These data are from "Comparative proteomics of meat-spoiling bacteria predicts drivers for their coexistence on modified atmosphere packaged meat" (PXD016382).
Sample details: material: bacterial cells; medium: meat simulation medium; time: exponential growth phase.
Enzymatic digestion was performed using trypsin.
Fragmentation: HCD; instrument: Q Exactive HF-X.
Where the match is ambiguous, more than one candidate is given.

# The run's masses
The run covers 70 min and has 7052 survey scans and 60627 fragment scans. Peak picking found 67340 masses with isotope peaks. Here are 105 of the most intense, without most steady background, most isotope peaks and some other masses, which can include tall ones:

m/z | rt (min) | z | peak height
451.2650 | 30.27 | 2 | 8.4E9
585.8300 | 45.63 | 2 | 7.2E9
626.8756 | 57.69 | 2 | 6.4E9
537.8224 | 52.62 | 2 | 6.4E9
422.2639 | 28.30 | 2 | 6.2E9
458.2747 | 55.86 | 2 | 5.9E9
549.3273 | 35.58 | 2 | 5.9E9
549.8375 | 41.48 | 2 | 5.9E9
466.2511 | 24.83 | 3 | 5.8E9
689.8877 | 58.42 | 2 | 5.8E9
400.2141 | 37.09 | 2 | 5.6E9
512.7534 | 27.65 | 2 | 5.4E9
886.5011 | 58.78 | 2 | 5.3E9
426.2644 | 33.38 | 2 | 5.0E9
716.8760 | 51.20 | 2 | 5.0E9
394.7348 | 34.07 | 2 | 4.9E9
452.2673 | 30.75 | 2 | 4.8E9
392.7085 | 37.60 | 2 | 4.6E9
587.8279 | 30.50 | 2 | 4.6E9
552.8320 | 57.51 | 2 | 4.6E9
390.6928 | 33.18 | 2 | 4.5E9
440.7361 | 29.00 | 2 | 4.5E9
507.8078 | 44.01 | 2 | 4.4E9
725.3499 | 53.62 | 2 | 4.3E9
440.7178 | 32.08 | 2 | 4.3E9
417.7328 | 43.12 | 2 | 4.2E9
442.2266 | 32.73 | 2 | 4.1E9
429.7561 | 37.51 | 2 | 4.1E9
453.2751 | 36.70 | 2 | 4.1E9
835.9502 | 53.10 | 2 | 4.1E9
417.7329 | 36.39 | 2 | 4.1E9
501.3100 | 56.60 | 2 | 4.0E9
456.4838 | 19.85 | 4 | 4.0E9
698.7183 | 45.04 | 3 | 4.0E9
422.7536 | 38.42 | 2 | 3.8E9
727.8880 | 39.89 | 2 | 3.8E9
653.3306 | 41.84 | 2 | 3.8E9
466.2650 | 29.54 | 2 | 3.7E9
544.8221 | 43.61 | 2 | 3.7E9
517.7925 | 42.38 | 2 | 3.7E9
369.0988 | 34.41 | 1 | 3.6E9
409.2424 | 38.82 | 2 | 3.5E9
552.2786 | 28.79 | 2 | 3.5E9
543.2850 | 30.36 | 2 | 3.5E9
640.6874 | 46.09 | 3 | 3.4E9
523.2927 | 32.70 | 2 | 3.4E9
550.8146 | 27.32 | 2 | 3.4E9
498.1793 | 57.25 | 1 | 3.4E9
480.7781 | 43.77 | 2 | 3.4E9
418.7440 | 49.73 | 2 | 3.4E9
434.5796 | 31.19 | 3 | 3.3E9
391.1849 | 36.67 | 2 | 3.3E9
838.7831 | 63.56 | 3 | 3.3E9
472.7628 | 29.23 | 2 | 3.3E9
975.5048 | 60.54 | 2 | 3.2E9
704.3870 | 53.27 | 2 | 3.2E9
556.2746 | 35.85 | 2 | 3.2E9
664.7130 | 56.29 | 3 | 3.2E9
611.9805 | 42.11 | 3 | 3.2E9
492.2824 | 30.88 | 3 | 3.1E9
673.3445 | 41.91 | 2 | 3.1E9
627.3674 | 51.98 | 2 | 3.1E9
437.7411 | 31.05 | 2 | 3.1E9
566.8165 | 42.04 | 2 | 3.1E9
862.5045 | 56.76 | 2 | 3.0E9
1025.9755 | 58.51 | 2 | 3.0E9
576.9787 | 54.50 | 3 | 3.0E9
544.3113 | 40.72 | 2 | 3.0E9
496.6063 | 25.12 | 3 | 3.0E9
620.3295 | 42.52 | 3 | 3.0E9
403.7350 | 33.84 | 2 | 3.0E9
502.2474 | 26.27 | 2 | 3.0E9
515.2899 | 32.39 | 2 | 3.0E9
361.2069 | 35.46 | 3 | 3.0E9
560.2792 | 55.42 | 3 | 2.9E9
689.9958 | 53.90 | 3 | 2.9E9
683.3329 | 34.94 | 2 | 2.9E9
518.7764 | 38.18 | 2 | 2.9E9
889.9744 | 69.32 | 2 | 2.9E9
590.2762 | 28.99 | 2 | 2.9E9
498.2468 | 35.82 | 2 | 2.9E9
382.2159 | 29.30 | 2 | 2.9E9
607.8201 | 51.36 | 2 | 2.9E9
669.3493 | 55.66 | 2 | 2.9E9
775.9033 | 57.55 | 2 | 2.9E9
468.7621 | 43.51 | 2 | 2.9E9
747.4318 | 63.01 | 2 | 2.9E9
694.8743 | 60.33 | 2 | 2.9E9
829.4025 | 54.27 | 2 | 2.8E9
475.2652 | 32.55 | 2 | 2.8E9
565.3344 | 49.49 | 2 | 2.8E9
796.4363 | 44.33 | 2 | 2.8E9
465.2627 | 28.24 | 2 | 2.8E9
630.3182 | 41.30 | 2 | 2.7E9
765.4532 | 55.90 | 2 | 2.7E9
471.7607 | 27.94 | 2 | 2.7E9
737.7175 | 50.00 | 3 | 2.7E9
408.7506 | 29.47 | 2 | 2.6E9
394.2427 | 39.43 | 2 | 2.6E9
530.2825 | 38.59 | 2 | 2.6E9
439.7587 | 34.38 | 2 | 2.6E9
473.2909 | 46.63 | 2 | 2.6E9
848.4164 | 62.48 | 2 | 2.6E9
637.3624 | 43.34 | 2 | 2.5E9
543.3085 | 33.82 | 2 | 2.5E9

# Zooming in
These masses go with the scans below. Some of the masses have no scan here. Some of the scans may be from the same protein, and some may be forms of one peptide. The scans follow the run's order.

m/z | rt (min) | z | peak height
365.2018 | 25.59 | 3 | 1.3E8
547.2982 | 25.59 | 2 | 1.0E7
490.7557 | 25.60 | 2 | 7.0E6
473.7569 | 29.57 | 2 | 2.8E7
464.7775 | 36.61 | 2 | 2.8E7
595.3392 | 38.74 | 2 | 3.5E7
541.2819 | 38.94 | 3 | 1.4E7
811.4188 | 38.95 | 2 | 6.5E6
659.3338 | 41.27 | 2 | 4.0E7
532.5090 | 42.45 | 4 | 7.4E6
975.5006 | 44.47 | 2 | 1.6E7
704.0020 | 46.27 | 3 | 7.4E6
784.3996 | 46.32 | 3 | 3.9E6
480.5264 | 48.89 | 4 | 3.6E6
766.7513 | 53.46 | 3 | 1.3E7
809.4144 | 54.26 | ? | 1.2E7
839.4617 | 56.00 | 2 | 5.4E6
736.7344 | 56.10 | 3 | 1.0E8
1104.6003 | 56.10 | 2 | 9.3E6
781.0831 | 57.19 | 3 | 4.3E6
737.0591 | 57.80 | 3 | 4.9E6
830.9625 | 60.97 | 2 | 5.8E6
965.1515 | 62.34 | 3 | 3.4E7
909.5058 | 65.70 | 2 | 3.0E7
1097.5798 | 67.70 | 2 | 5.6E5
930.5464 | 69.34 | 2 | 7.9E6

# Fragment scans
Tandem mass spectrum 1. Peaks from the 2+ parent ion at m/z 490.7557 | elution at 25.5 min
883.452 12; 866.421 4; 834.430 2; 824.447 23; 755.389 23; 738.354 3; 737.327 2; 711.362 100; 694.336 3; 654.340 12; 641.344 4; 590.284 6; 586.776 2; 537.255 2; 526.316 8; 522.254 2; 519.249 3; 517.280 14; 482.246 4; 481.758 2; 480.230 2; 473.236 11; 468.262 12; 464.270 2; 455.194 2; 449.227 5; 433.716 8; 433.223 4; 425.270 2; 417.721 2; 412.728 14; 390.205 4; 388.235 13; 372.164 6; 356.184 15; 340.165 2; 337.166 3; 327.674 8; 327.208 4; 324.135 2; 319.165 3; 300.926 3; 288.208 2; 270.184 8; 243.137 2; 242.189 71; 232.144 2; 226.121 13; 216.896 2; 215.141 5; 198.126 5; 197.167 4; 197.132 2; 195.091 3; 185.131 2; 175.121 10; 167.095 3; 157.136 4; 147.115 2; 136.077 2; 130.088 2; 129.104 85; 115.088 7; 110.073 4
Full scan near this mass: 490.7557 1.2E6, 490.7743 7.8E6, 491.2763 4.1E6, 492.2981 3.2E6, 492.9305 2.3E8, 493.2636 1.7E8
Assigned peaks: 175.121 is y1+; 288.208 is y2+; 425.270 is y3+; 526.316 is y4+; 641.344 is y5+; 755.389 is y6+; 883.452 is y7+; 226.121 is b2+; 340.165 is b3+; 455.194 is b4+; 866.421 is y7-NH3+; 433.223 is y7-H2O++; 433.716 is y7-NH3++; 198.126 is a2+; 482.246 is prec-NH3++; 110.073 is H immonium
Ranked matches:
1) PQNDTHIR - 99%
Protein: Putative tRNA (cytidine(34)-2'-O)-methyltransferase (KII88_04310, A0AB35FYV3)

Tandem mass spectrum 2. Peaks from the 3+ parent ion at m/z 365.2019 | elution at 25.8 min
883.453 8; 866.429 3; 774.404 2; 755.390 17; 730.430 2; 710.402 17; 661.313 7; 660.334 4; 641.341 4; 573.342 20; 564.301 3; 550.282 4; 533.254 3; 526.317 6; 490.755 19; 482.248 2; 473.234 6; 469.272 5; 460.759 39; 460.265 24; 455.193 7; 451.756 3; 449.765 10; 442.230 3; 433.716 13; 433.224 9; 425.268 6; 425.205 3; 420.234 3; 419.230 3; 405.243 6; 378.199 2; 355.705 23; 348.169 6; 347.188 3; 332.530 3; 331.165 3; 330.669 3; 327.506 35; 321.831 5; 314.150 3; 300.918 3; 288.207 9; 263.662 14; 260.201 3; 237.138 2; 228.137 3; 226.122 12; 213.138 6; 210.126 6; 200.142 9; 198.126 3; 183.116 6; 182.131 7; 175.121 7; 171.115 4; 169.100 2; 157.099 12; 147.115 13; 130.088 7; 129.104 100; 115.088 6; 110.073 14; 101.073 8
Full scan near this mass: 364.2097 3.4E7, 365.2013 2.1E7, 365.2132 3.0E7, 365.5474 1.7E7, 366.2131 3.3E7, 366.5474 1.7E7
Relative to scan 1, the neutral mass is about 113.09 Da heavier. The two peak together, so the shorter may have broken off the longer in the ion source. Shared peaks include scan 1's y1+, y2+, y3+, y4+, y5+, y6+ and y7+.
Assigned peaks: 175.121 is y1+; 288.207 is y2+; 425.268 is y3+; 213.138 is y3++; 526.317 is y4+; 263.662 is y4++; 641.341 is y5+; 755.390 is y6+; 378.199 is y6++; 883.453 is y7+; 442.230 is y7++; 490.755 is y8++; 327.506 is y8+++; 866.429 is y7-NH3+; 433.224 is y7-H2O++; 433.716 is y7-NH3++; 482.248 is y8-NH3++; 455.193 is internal PQND; 101.073 is Q immonium; 110.073 is H immonium
Ranked matches:
1) IPQNDTHIR - 99%
Protein: Putative tRNA (cytidine(34)-2'-O)-methyltransferase (KII88_04310, A0AB35FYV3)

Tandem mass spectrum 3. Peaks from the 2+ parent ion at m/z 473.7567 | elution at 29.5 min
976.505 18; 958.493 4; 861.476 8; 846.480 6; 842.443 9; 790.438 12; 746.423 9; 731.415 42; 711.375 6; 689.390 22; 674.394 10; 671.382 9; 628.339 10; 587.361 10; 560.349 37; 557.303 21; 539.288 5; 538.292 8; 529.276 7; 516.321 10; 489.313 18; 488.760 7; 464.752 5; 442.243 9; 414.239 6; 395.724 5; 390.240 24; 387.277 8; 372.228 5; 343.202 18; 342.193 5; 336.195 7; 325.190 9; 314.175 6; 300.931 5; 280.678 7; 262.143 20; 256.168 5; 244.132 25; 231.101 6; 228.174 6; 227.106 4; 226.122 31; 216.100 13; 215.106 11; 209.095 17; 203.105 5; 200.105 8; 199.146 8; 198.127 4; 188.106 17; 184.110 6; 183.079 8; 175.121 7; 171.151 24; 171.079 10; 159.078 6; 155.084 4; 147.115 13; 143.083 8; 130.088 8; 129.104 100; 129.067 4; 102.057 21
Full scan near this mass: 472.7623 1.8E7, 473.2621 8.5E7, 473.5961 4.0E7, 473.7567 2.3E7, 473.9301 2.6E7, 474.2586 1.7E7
Assigned peaks: 175.121 is y1+; 387.277 is y3+; 516.321 is y4+; 587.361 is y5+; 674.394 is y6+; 731.415 is y7+; 216.100 is b2+; 188.106 is a2+; 464.752 is prec-H2O++; 102.057 is E immonium
Ranked matches:
1) NTGSAEVLR - 90%
Protein: Glycosyltransferase (KII88_00100, A0AB35FWZ0)
Probably co-isolated: DKVVDATEAVKDK [z=3] - 147.115 is y1+; 244.132 is b2+; 262.143 is y2+; 343.202 is b3+; 390.240 is y3+; 489.313 is y4+; 557.303 is b5+; 560.349 is y5+; 628.339 is b6+; 689.390 is y6+; 790.438 is y7+; 861.476 is y8+; 976.505 is y9+

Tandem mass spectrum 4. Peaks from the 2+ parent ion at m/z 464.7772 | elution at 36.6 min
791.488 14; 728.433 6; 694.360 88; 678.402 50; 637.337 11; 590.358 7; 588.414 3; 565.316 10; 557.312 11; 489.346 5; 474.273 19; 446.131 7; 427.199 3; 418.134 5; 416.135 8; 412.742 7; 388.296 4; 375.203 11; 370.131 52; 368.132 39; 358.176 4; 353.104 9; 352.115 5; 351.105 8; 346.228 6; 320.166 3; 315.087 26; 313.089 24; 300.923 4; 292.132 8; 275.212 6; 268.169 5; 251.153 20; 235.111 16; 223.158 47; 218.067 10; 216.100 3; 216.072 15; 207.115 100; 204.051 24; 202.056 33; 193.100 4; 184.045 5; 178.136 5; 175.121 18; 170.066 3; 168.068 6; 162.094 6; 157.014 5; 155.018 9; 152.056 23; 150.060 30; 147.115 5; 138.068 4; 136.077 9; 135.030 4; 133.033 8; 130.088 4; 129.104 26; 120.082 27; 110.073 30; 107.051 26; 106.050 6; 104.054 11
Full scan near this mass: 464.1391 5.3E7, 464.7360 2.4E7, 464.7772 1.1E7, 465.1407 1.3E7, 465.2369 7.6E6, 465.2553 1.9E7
Assigned peaks: 175.121 is y1+; 565.316 is y5+; 678.402 is y6+; 791.488 is y7+; 251.153 is b2+; 346.228 is b3-H2O+; 223.158 is a2+; 320.166 is internal AFT; 110.073 is H immonium; 120.082 is F immonium
Ranked matches:
1) HIIAFTAR - 99%
Protein: Glycosyltransferase (KII88_00100, A0AB35FWZ0)
Probably co-isolated: SFGYVAER [z=2] - 235.111 is b2+; 292.132 is b3+; 375.203 is y3+; 474.273 is y4+; 637.337 is y5+; 694.360 is y6+

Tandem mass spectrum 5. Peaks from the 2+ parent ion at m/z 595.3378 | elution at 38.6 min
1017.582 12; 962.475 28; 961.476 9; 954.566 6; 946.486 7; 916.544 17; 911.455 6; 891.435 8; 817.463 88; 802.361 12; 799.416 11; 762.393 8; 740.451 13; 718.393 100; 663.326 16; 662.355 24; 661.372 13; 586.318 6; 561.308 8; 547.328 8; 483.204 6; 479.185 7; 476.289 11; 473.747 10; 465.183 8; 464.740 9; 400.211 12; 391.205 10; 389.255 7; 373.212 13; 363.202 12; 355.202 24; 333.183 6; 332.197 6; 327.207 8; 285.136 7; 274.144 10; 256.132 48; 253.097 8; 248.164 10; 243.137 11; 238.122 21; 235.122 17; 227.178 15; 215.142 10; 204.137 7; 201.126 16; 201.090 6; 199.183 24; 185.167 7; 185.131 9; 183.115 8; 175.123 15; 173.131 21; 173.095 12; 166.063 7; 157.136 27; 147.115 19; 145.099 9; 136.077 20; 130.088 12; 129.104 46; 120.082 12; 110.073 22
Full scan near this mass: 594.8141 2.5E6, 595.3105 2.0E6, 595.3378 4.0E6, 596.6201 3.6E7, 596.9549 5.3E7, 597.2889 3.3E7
Assigned peaks: 175.123 is y1+; 363.202 is y3+; 476.289 is y4+; 547.328 is y5+; 661.372 is y6+; 718.393 is y7+; 817.463 is y8+; 1017.582 is y10+; 173.095 is b2+; 274.144 is b3+; 373.212 is b4+; 256.132 is b3-H2O+; 355.202 is b4-H2O+; 145.099 is a2+
Ranked matches:
1) ATTVVGNALSTR - 99%
Protein: Glycosyltransferase (KII88_00100, A0AB35FWZ0)

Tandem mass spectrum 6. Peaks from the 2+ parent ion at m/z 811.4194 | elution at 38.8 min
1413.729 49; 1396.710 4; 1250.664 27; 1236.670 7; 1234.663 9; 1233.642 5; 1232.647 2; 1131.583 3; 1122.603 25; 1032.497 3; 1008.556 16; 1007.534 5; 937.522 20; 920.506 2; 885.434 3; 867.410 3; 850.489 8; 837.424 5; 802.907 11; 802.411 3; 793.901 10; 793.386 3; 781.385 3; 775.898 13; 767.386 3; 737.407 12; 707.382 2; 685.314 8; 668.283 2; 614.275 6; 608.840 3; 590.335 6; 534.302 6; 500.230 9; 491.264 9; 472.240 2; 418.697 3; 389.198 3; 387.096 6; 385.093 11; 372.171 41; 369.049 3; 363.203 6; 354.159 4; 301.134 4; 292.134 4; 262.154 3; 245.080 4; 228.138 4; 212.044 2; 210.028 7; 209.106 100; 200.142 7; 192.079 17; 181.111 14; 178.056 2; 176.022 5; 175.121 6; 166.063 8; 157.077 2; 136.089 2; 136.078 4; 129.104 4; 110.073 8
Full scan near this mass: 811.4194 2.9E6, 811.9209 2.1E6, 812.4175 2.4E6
Assigned peaks: 175.121 is y1+; 262.154 is y2+; 363.203 is y3+; 491.264 is y4+; 590.335 is y5+; 737.407 is y6+; 850.489 is y7+; 937.522 is y8+; 1008.556 is y9+; 1122.603 is y10+; 1250.664 is y11+; 1413.729 is y12+; 775.898 is y13++; 209.106 is b2+; 372.171 is b3+; 500.230 is b4+; 614.275 is b5+; 685.314 is b6+; 885.434 is b8+; 1032.497 is b9+; 1232.647 is y11-H2O+; 1233.642 is y11-NH3+; 1396.710 is y12-NH3+; 767.386 is y13-NH3++; 354.159 is b3-H2O+; 668.283 is b6-NH3+; 181.111 is a2+; 472.240 is a4+; 802.411 is prec-H2O++; 802.907 is prec-NH3++; 200.142 is internal VQ-CO; 228.138 is internal VQ; 292.134 is internal YQ; 301.134 is internal HY; 110.073 is H immonium; 136.078 is Y immonium
Ranked matches:
1) AHYQNASLFVQTSR - 99%
Protein: Glycosyltransferase (KII88_00100, A0AB35FWZ0)

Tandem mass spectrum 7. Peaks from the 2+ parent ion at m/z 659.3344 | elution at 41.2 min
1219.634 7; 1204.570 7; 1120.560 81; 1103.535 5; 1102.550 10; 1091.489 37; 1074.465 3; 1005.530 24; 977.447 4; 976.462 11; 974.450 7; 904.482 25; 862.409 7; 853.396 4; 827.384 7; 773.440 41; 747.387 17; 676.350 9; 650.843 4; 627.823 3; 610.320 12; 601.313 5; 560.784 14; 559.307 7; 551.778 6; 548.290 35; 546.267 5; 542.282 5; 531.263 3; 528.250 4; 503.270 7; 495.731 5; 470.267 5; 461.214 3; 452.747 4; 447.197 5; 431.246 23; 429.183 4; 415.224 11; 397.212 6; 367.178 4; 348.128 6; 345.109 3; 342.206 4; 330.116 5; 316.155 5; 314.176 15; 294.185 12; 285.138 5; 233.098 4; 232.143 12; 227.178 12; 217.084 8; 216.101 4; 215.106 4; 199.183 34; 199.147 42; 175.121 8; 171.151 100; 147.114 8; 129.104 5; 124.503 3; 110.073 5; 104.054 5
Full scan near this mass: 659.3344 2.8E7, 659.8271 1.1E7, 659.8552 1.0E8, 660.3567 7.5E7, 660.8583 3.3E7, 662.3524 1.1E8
Assigned peaks: 175.121 is y1+; 548.290 is y4+; 676.350 is y5+; 747.387 is y6+; 862.409 is y7+; 976.462 is y8+; 1091.489 is y9+; 1204.570 is y10+; 227.178 is b2+; 342.206 is b3+; 531.263 is y4-NH3+; 1074.465 is y9-NH3+; 199.183 is a2+; 345.109 is internal DND
Ranked matches:
1) ILDNDAQPFER - 99%
Protein: Glycosyltransferase (KII88_00100, A0AB35FWZ0)
Probably co-isolated: VVDTMITQHFK [z=2] - 147.114 is y1+; 199.147 is b2+; 294.185 is y2+; 314.176 is b3+; 415.224 is b4+; 431.246 is y3+; 546.267 is b5+; 559.307 is y4+; 773.440 is y6+; 904.482 is y7+; 1005.530 is y8+; 1120.560 is y9+; 1219.634 is y10+

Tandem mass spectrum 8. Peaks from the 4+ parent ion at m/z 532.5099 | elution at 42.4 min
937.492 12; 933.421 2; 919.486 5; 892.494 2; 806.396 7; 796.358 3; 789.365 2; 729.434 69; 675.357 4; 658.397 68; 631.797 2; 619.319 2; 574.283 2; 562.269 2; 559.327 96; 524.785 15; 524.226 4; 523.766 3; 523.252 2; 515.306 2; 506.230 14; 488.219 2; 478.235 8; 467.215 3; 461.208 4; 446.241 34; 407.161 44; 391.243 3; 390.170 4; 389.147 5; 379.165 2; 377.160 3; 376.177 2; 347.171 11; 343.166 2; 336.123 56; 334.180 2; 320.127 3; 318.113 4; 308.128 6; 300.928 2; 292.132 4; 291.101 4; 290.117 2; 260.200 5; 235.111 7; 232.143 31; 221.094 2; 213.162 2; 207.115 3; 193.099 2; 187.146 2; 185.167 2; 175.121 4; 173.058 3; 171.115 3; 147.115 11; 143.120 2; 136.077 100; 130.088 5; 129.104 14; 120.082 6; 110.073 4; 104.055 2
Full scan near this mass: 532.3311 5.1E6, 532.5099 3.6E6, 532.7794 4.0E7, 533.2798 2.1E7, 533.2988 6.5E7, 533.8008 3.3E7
Assigned peaks: 147.115 is y1+; 796.358 is y6+; 933.421 is y7+; 467.215 is y7++; 574.283 is y9++; 631.797 is y10++; 129.104 is y1-H2O+; 130.088 is y1-NH3+; 390.170 is y6-NH3++; 376.177 is b3-H2O+; 377.160 is b3-NH3+; 523.252 is b4-H2O+; 343.166 is internal NLD; 407.161 is internal NYE; 110.073 is H immonium; 120.082 is F immonium; 136.077 is Y immonium
Ranked matches:
1) QQHFPNLDTIHNYEQDK - 90%
Protein: Putative tRNA (cytidine(34)-2'-O)-methyltransferase (KII88_04310, A0AB35FYV3)
Probably co-isolated: KGDNFIMLK [z=2] - 260.200 is y2+; 391.243 is y3+; 562.269 is b5+; 675.357 is b6+; 806.396 is b7+; 919.486 is b8+; 937.492 is y8+

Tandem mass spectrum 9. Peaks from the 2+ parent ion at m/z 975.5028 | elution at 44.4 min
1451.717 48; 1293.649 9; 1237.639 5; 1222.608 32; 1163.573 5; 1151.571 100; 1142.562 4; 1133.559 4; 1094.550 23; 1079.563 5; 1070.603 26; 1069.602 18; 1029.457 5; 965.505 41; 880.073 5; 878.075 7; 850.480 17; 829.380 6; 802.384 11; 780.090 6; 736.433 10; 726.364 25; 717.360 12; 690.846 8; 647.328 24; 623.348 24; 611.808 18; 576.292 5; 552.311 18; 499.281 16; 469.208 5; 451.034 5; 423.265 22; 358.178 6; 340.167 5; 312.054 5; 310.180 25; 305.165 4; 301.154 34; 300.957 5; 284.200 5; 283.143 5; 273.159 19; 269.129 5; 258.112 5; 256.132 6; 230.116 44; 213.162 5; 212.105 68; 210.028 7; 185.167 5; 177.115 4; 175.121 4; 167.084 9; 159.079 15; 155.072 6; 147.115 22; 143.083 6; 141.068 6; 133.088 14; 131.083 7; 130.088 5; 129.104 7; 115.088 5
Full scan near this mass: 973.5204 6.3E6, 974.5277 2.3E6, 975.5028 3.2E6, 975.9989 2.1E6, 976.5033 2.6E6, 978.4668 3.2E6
Assigned peaks: nothing assigned
Ranked matches: no reliable match

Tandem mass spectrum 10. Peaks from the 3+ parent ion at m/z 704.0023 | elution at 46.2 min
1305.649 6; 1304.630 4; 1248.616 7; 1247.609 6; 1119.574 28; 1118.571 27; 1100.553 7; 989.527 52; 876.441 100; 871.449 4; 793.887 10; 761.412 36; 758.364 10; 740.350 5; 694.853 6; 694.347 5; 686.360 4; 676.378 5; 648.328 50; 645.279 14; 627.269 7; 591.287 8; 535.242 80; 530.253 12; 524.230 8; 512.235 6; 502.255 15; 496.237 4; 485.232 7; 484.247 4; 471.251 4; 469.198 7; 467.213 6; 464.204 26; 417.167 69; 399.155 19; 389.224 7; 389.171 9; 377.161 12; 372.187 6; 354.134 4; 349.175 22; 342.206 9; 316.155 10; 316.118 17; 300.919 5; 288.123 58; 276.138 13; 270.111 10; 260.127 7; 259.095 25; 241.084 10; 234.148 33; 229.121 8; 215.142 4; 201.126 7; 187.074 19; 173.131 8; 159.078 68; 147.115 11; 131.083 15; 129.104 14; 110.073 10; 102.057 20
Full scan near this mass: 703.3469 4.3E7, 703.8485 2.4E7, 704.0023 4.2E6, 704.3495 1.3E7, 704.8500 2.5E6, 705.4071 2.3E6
Assigned peaks: 147.115 is y1+; 260.127 is y4++; 467.213 is y7++; 793.887 is y13++; 377.161 is b3+; 524.230 is b4+; 129.104 is y1-H2O+; 496.237 is a4+; 102.057 is E immonium; 110.073 is H immonium
Ranked matches:
1) [-17.0265]-QQHFPNLDTIHNYEQDK - 90%
Protein: Putative tRNA (cytidine(34)-2'-O)-methyltransferase (KII88_04310, A0AB35FYV3)
Probably co-isolated: TGEEIDLIADDSK [z=2] - 159.078 is b2+; 234.148 is y2+; 288.123 is b3+; 349.175 is y3+; 417.167 is b4+; 464.204 is y4+; 530.253 is b5+; 535.242 is y5+; 645.279 is b6+; 648.328 is y6+; 758.364 is b7+; 761.412 is y7+; 871.449 is b8+; 876.441 is y8+; 989.527 is y9+; 1118.571 is y10+; 1247.609 is y11+; 1304.630 is y12+

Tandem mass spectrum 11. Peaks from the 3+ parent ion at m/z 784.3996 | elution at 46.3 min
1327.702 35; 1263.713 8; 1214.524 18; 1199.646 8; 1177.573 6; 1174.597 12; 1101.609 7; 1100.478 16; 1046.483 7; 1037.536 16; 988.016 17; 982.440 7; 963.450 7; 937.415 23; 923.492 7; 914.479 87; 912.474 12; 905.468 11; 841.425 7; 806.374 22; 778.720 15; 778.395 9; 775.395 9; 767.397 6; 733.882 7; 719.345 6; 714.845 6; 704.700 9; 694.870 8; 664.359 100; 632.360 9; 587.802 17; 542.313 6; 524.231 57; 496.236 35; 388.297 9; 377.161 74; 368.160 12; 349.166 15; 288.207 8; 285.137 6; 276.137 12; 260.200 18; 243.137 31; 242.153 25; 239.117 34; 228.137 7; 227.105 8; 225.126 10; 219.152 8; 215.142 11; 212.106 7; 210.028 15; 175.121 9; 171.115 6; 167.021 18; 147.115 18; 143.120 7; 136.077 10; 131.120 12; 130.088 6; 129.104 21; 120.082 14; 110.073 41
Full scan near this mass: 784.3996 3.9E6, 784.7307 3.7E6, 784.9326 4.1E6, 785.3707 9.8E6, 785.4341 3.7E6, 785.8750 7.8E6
Compared with scan 10, the neutral mass is about 241.19 Da heavier. The peaks in common include that scan's b3+, b4+ and y1+. Shifted by that mass, divided by the ion's charge: scan 10's y7++ to 587.802 (y9++ here), y13++ to 914.479 (y15++ here).
Assigned peaks: 147.115 is y1+; 260.200 is y2+; 388.297 is y3+; 923.492 is y7+; 1037.536 is y8+; 1174.597 is y9+; 587.802 is y9++; 694.870 is y11++; 914.479 is y15++; 988.016 is y16++; 704.700 is y17+++; 377.161 is b3+; 524.231 is b4+; 963.450 is b8+; 1177.573 is b10+; 714.845 is b12++; 982.440 is b16++; 1046.483 is b17++; 129.104 is y1-H2O+; 130.088 is y1-NH3+; 212.106 is a2+; 349.166 is a3+; 496.236 is a4+; 778.395 is prec-H2O+++; 778.720 is prec-NH3+++; 215.142 is internal TI; 228.137 is internal NL; 285.137 is internal HF; 110.073 is H immonium; 120.082 is F immonium; 136.077 is Y immonium
Ranked matches:
1) [-17.0265]-QQHFPNLDTIHNYEQDKLK - 99%
Protein: Putative tRNA (cytidine(34)-2'-O)-methyltransferase (KII88_04310, A0AB35FYV3)
Probably co-isolated: IEINYMSNDDLSR [z=2] - 175.121 is y1+; 243.137 is b2+; 806.374 is y7+; 937.415 is y8+; 1100.478 is y9+; 1214.524 is y10+

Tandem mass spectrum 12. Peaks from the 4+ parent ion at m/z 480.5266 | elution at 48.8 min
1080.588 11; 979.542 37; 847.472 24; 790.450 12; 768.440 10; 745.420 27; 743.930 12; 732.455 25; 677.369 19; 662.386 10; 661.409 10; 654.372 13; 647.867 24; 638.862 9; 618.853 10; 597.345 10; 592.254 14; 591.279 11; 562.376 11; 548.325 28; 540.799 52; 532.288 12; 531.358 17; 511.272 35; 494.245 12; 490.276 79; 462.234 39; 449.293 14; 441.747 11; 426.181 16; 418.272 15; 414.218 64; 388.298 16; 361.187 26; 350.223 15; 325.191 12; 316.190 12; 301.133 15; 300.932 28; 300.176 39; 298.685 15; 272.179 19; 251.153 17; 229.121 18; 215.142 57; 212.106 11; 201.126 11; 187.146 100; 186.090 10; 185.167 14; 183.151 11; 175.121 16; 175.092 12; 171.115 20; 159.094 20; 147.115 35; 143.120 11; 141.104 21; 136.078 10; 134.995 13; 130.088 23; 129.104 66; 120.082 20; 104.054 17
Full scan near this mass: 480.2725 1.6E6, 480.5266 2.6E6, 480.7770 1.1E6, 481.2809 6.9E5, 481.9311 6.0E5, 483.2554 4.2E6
Assigned peaks: 147.115 is y1+; 388.298 is y3+; 768.440 is y7+; 441.747 is y8++; 979.542 is y9+; 490.276 is y9++; 1080.588 is y10+; 540.799 is y10++; 597.345 is y11++; 647.867 is y12++; 300.176 is b2+; 414.218 is b3+; 511.272 is b4+; 129.104 is y1-H2O+; 130.088 is y1-NH3+; 532.288 is y10-NH3++; 638.862 is y12-H2O++; 743.930 is y14-H2O++; 494.245 is b4-NH3+; 272.179 is a2+; 316.190 is internal TIT; 325.191 is internal NPL; 592.254 is internal PNGHAD; 159.094 is W immonium
Ranked matches:
1) IWNPLTITPNGHADLKK picked at isotope +1 - 99%
Protein: Glycosyltransferase (KII88_00100, A0AB35FWZ0)

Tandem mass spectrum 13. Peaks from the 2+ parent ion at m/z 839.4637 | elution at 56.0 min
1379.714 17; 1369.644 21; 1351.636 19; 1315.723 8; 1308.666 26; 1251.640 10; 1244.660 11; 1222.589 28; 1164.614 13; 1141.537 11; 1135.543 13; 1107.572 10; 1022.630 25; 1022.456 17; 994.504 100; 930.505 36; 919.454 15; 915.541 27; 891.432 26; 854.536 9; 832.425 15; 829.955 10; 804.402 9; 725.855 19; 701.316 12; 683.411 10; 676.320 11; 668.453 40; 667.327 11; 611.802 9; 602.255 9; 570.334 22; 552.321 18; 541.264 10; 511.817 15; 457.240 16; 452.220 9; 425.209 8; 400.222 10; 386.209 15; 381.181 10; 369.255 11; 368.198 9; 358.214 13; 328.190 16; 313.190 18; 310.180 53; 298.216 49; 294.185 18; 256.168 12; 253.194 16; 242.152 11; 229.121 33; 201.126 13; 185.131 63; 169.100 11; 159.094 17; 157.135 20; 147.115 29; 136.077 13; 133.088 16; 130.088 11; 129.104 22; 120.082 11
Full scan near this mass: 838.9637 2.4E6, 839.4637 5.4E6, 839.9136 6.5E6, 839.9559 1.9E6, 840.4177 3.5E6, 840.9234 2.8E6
Assigned peaks: 147.115 is y1+; 294.185 is y2+; 994.504 is y8+; 1164.614 is y10+; 1251.640 is y11+; 1308.666 is y12+; 1379.714 is y13+; 185.131 is b2+; 298.216 is b3+; 369.255 is b4+; 570.334 is b7+; 683.411 is b8+; 129.104 is y1-H2O+; 130.088 is y1-NH3+; 930.505 is y8-CH4SO+; 1244.660 is y12-CH4SO+; 552.321 is b7-H2O+; 157.135 is a2+; 829.955 is prec-H2O++; 242.152 is internal IAG; 256.168 is internal AIA; 313.190 is internal AIAG; 602.255 is internal PEDM[+15.9949]L; 120.082 is F immonium
Ranked matches:
1) LAIAGSGLPEDM[+15.9949]LVFK picked at isotope +1 - 98%
Protein: Glycosyltransferase (KII88_00100, A0AB35FWZ0)

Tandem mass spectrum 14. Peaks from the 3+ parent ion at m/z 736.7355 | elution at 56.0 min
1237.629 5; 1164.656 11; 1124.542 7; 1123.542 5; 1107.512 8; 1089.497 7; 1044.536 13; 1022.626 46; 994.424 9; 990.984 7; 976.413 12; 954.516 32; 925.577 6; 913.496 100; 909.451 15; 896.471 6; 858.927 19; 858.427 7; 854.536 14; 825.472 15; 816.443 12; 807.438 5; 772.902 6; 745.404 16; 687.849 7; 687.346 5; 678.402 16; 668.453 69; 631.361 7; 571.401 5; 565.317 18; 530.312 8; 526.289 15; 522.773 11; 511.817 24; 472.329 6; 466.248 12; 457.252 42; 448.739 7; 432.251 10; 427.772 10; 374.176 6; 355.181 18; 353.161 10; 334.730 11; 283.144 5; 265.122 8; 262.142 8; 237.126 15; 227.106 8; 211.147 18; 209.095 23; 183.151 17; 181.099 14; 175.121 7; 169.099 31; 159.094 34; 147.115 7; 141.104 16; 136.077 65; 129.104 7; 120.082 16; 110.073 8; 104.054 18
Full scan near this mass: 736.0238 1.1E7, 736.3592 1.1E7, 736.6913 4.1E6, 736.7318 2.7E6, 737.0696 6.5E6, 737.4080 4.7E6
Assigned peaks: 175.121 is y1+; 530.312 is y5+; 631.361 is y6+; 745.404 is y7+; 816.443 is y8+; 913.496 is y9+; 457.252 is y9++; 1044.536 is y10+; 522.773 is y10++; 353.161 is b3+; 466.248 is b4+; 565.317 is b5+; 678.402 is b6+; 825.472 is b7+; 954.516 is b8+; 526.289 is b9++; 1164.656 is b10+; 896.471 is y9-NH3+; 448.739 is y9-NH3++; 283.144 is internal PAN; 374.176 is internal FEP; 104.054 is M immonium; 110.073 is H immonium; 120.082 is F immonium
Ranked matches:
1) TNHIVLFEPLMPANTGNIAR - 99%
Protein: Putative tRNA (cytidine(34)-2'-O)-methyltransferase (KII88_04310, A0AB35FYV3)

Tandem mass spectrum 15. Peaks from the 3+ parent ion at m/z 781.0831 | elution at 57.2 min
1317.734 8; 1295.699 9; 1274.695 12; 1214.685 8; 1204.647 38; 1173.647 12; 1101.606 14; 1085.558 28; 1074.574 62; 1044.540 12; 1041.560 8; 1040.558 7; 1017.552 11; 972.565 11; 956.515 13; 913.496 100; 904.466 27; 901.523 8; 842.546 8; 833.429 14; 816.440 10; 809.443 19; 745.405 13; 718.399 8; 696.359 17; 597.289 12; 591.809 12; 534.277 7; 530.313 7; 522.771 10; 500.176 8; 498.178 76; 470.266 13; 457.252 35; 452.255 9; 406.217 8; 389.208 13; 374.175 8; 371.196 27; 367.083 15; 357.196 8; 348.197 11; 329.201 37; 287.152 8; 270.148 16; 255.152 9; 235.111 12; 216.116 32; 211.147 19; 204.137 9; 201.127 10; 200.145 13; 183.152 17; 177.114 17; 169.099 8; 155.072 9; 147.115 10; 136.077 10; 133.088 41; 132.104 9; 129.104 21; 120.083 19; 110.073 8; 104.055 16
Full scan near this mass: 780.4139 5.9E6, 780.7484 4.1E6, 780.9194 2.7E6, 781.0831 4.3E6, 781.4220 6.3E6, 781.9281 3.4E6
Assigned peaks: 530.313 is y5+; 745.405 is y7+; 816.440 is y8+; 913.496 is y9+; 457.252 is y9++; 1044.540 is y10+; 522.771 is y10++; 597.289 is b5+; 696.359 is b6+; 809.443 is b7+; 956.515 is b8+; 1085.558 is b9+; 591.809 is b10++; 1295.699 is b11+; 534.277 is b9-H2O++; 374.175 is internal FEP; 104.055 is M immonium; 110.073 is H immonium; 120.083 is F immonium
Ranked matches:
1) MTNHIVLFEPLMPANTGNIAR picked at isotope +2 - 99%
Protein: Putative tRNA (cytidine(34)-2'-O)-methyltransferase (KII88_04310, A0AB35FYV3)

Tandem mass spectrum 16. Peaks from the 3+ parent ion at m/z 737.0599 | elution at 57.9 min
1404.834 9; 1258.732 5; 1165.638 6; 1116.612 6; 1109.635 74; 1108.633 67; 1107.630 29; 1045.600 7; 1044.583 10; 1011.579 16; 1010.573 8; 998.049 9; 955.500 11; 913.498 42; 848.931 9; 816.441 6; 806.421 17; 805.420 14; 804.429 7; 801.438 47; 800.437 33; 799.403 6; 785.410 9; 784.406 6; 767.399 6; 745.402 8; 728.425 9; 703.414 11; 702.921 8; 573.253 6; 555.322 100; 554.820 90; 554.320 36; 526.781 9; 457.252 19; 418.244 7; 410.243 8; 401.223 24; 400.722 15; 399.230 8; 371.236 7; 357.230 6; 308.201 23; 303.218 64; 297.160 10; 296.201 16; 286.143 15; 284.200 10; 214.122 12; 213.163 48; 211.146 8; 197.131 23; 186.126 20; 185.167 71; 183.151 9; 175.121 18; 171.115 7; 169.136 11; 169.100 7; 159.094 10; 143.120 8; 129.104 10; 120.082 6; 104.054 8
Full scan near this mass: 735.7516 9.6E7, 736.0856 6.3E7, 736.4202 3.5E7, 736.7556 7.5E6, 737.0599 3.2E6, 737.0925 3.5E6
Relative to scan 14, this peptide measures about 0.97 Da heavier. The peaks in common include scan 14's y1+, y7+, y8+, y9+ and y9++. Shifted by that mass, divided by the ion's charge: that scan's b8+ to 955.500, b9++ to 526.781, b10+ to 1165.638.
Assigned peaks: 175.121 is y1+; 745.402 is y7+; 816.441 is y8+; 913.498 is y9+; 457.252 is y9++; 955.500 is b8+; 526.781 is b9++; 1165.638 is b10+; 104.054 is M immonium; 120.082 is F immonium
Ranked matches:
1) TN[+0.9840]HIVLFEPLMPANTGNIAR - 70%
Protein: Putative tRNA (cytidine(34)-2'-O)-methyltransferase (KII88_04310, A0AB35FYV3), if the peptide is right

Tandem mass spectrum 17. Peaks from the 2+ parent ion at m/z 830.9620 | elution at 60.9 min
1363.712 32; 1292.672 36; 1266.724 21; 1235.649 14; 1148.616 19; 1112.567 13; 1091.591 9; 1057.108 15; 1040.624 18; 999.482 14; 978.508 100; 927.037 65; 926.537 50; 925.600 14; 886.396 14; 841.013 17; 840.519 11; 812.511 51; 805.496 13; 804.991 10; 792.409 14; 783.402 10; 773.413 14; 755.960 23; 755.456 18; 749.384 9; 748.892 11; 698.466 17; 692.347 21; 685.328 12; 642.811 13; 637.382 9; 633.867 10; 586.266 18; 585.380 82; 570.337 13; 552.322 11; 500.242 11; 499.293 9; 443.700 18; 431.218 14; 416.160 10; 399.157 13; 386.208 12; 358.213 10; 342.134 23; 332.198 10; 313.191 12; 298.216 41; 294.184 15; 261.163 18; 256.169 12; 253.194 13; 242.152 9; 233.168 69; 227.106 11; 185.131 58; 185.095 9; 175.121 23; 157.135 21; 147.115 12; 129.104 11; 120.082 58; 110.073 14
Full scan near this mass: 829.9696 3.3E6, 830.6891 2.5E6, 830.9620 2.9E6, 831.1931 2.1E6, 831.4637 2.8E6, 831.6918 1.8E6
Assigned peaks: 147.115 is y1+; 294.184 is y2+; 637.382 is y5+; 978.508 is y8+; 1091.591 is y9+; 1148.616 is y10+; 1235.649 is y11+; 1292.672 is y12+; 1363.712 is y13+; 185.131 is b2+; 298.216 is b3+; 570.337 is b7+; 129.104 is y1-H2O+; 552.322 is b7-H2O+; 157.135 is a2+; 242.152 is internal IAG; 256.169 is internal AIA; 313.191 is internal AIAG; 342.134 is internal PED; 586.266 is internal PEDML; 685.328 is internal PEDMLV; 120.082 is F immonium
Ranked matches:
1) LAIAGSGLPEDMLVFK - 99%
Protein: Glycosyltransferase (KII88_00100, A0AB35FWZ0)

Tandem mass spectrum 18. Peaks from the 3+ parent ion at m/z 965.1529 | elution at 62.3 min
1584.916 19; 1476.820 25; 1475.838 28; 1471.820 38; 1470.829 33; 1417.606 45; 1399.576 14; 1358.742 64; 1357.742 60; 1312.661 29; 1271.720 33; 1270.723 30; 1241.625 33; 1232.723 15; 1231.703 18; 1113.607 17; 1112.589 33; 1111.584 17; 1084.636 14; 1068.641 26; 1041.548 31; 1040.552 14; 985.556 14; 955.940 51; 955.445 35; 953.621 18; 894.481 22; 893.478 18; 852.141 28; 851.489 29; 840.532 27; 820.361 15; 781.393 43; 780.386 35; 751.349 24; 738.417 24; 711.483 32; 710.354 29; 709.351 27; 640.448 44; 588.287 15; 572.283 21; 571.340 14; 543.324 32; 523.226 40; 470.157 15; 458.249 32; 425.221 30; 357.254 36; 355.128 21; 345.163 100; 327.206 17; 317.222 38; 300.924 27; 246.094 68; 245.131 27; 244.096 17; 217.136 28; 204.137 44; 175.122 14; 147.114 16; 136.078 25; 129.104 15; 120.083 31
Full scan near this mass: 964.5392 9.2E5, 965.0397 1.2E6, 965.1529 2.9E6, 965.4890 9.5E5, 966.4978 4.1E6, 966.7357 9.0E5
Assigned peaks: 147.114 is y1+; 204.137 is y2+; 317.222 is y3+; 640.448 is y6+; 711.483 is y7+; 840.532 is y8+; 953.621 is y9+; 1068.641 is y10+; 1231.703 is y11+; 1475.838 is y13+; 738.417 is y13++; 425.221 is b4+; 588.287 is b5+; 751.349 is b6+; 1417.606 is b12+; 129.104 is y1-H2O+; 820.361 is b7-H2O+; 1399.576 is b12-H2O+; 523.226 is internal PFYD; 120.083 is F immonium; 136.078 is Y immonium
Ranked matches:
1) HSVTYYSFSDTEPFYDLEAPLIIGK picked at isotope +1 - 99%
Protein: Glycosyltransferase (KII88_00100, A0AB35FWZ0)

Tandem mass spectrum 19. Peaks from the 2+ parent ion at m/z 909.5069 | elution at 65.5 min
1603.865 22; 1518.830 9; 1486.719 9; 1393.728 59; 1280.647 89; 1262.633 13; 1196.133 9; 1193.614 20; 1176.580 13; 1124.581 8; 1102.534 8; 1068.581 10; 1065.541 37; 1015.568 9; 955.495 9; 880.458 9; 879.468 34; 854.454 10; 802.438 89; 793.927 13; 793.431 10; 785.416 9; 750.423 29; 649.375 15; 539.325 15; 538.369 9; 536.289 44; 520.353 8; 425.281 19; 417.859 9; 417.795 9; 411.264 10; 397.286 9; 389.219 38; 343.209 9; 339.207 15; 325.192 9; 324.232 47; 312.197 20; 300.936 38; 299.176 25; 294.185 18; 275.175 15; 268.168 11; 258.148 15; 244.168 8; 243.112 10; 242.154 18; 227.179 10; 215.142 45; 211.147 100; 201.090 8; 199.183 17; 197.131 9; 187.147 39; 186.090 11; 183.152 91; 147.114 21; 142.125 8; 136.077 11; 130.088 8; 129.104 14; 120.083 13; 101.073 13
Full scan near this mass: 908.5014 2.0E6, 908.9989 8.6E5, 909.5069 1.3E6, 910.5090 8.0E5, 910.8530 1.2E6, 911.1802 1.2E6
Assigned peaks: 147.114 is y1+; 275.175 is y2+; 389.219 is y3+; 536.289 is y4+; 649.375 is y5+; 750.423 is y6+; 879.468 is y7+; 1065.541 is y8+; 1193.614 is y9+; 1280.647 is y10+; 1393.728 is y11+; 1603.865 is y13+; 802.438 is y13++; 215.142 is b2+; 312.197 is b3+; 425.281 is b4+; 538.369 is b5+; 1068.581 is b9+; 129.104 is y1-H2O+; 130.088 is y1-NH3+; 258.148 is y2-NH3+; 1176.580 is y9-NH3+; 1262.633 is y10-H2O+; 793.431 is y13-H2O++; 793.927 is y13-NH3++; 197.131 is b2-H2O+; 294.185 is b3-H2O+; 520.353 is b5-H2O+; 187.147 is a2+; 397.286 is a4+; 183.152 is internal PI-CO; 199.183 is internal IL-CO; 211.147 is internal PI; 227.179 is internal IL; 243.112 is internal NQ; 324.232 is internal PIL; 411.264 is internal PILS; 539.325 is internal PILSQ; 101.073 is Q immonium; 120.083 is F immonium
Ranked matches:
1) ITPILSQWETLFNQK - 99%
Protein: Glycosyltransferase (KII88_00100, A0AB35FWZ0)

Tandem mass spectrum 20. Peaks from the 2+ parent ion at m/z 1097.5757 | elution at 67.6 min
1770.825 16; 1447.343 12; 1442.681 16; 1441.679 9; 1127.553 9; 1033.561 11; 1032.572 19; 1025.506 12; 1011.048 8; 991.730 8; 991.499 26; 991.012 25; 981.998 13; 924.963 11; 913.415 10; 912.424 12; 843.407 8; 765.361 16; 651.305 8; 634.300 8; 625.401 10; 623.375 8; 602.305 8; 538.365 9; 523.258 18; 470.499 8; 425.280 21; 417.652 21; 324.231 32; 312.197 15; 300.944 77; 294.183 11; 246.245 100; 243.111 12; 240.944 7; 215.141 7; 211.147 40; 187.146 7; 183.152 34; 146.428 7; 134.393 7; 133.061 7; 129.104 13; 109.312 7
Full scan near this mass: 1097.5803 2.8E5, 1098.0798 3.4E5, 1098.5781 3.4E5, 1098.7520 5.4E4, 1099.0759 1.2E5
Against scan 19, this peptide measures about 376.14 Da heavier. Recurring here: that scan's b2+, b3+, b4+ and b5+. Shifted by that mass: that scan's y1+ to 523.258 (y4+ here), y2+ to 651.305 (y5+ here), y3+ to 765.361 (y6+ here), y4+ to 912.424 (y7+ here), y5+ to 1025.506 (y8+ here).
Assigned peaks: 133.061 is y1+; 523.258 is y4+; 651.305 is y5+; 765.361 is y6+; 912.424 is y7+; 1025.506 is y8+; 1441.679 is y11+; 215.141 is b2+; 312.197 is b3+; 425.280 is b4+; 538.365 is b5+; 625.401 is b6+; 634.300 is y5-NH3+; 981.998 is y16-NH3++; 294.183 is b3-H2O+; 187.146 is a2+; 324.231 is internal PIL; 1442.681 is y11+ 13C
Ranked matches:
1) ITPILSQWETLFNQKFDN - 99%
Protein: Glycosyltransferase (KII88_00100, A0AB35FWZ0)

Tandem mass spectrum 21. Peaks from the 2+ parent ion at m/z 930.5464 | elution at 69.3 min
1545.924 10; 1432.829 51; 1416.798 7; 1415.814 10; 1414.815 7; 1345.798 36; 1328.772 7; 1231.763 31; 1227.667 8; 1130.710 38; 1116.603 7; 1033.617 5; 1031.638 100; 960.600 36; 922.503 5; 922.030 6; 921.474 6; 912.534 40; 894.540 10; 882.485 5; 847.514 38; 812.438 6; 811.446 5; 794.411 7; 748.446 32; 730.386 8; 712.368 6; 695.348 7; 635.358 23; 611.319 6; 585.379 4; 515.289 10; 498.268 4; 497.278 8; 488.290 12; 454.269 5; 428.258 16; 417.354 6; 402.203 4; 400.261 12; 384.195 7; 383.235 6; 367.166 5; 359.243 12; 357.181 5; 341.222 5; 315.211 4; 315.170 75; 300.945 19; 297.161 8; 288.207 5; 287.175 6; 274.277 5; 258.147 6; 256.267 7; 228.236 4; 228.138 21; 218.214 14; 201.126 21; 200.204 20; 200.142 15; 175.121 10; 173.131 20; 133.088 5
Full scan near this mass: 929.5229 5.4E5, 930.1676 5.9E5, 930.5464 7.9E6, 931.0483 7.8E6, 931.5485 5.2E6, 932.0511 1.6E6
Assigned peaks: 175.121 is y1+; 288.207 is y2+; 359.243 is y3+; 488.290 is y4+; 635.358 is y5+; 748.446 is y6+; 847.514 is y7+; 960.600 is y8+; 1031.638 is y9+; 1130.710 is y10+; 1231.763 is y11+; 1345.798 is y12+; 1432.829 is y13+; 1545.924 is y14+; 201.126 is b2+; 315.170 is b3+; 428.258 is b4+; 515.289 is b5+; 730.386 is b7+; 1328.772 is y12-NH3+; 1414.815 is y13-H2O+; 1415.814 is y13-NH3+; 297.161 is b3-H2O+; 497.278 is b5-H2O+; 498.268 is b5-NH3+; 611.319 is b6-H2O+; 712.368 is b7-H2O+; 811.446 is b8-H2O+; 882.485 is b9-H2O+; 173.131 is a2+; 287.175 is a3+; 400.261 is a4+; 922.030 is prec-NH3++; 200.142 is internal LN-CO; 228.138 is internal LN; 341.222 is internal LNL; 402.203 is internal SNTV
Ranked matches:
1) SLNLSNTVAIVLFEALR - 99%
Protein: Putative tRNA (cytidine(34)-2'-O)-methyltransferase (KII88_04310, A0AB35FYV3)

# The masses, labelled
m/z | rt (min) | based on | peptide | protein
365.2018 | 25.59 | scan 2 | IPQNDTHIR | Putative tRNA (cytidine(34)-2'-O)-methyltransferase (A0AB35FYV3)
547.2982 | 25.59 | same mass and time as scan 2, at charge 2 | IPQNDTHIR | Putative tRNA (cytidine(34)-2'-O)-methyltransferase (A0AB35FYV3)
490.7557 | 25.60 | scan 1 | PQNDTHIR | Putative tRNA (cytidine(34)-2'-O)-methyltransferase (A0AB35FYV3)
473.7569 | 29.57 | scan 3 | NTGSAEVLR | Glycosyltransferase (A0AB35FWZ0)
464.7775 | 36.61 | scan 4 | HIIAFTAR | Glycosyltransferase (A0AB35FWZ0)
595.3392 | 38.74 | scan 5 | ATTVVGNALSTR | Glycosyltransferase (A0AB35FWZ0)
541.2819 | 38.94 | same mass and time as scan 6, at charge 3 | AHYQNASLFVQTSR | Glycosyltransferase (A0AB35FWZ0)
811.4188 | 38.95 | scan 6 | AHYQNASLFVQTSR | Glycosyltransferase (A0AB35FWZ0)
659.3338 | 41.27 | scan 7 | ILDNDAQPFER | Glycosyltransferase (A0AB35FWZ0)
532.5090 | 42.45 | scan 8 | QQHFPNLDTIHNYEQDK | Putative tRNA (cytidine(34)-2'-O)-methyltransferase (A0AB35FYV3)
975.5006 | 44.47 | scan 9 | unassigned | -
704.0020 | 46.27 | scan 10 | [-17.0265]-QQHFPNLDTIHNYEQDK | Putative tRNA (cytidine(34)-2'-O)-methyltransferase (A0AB35FYV3)
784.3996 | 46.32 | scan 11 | [-17.0265]-QQHFPNLDTIHNYEQDKLK | Putative tRNA (cytidine(34)-2'-O)-methyltransferase (A0AB35FYV3)
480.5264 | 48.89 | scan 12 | IWNPLTITPNGHADLKK picked at isotope +1 | Glycosyltransferase (A0AB35FWZ0)
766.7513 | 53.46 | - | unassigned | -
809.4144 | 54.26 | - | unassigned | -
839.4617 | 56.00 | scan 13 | LAIAGSGLPEDM[+15.9949]LVFK picked at isotope +1 | Glycosyltransferase (A0AB35FWZ0)
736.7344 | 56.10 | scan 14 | TNHIVLFEPLMPANTGNIAR | Putative tRNA (cytidine(34)-2'-O)-methyltransferase (A0AB35FYV3)
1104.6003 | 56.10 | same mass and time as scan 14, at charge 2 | TNHIVLFEPLMPANTGNIAR | Putative tRNA (cytidine(34)-2'-O)-methyltransferase (A0AB35FYV3)
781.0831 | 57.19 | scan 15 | MTNHIVLFEPLMPANTGNIAR picked at isotope +2 | Putative tRNA (cytidine(34)-2'-O)-methyltransferase (A0AB35FYV3)
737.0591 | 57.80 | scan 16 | TN[+0.9840]HIVLFEPLMPANTGNIAR (uncertain) | Putative tRNA (cytidine(34)-2'-O)-methyltransferase (A0AB35FYV3), if the peptide is right
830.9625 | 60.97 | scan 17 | LAIAGSGLPEDMLVFK | Glycosyltransferase (A0AB35FWZ0)
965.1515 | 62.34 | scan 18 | HSVTYYSFSDTEPFYDLEAPLIIGK picked at isotope +1 | Glycosyltransferase (A0AB35FWZ0)
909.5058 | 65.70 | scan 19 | ITPILSQWETLFNQK | Glycosyltransferase (A0AB35FWZ0)
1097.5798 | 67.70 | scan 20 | ITPILSQWETLFNQKFDN | Glycosyltransferase (A0AB35FWZ0)
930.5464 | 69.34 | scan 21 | SLNLSNTVAIVLFEALR | Putative tRNA (cytidine(34)-2'-O)-methyltransferase (A0AB35FYV3)

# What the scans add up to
- Scans 1, 2, 8, 10, 11, 14, 15 and 21: 7 peptides of Putative tRNA (cytidine(34)-2'-O)-methyltransferase (KII88_04310, A0AB35FYV3). These scans cover residues 1-21 and 126-170 of its 170 residues. Scan 16 may belong here too.
- Scans 3, 4, 5, 6, 7, 12, 13, 17, 18, 19 and 20: 10 peptides of Glycosyltransferase (KII88_00100, A0AB35FWZ0). These scans cover residues 18-54, 58-68, 160-184, 208-223, 248-261, 284-292 and 338-355 of its 355 residues.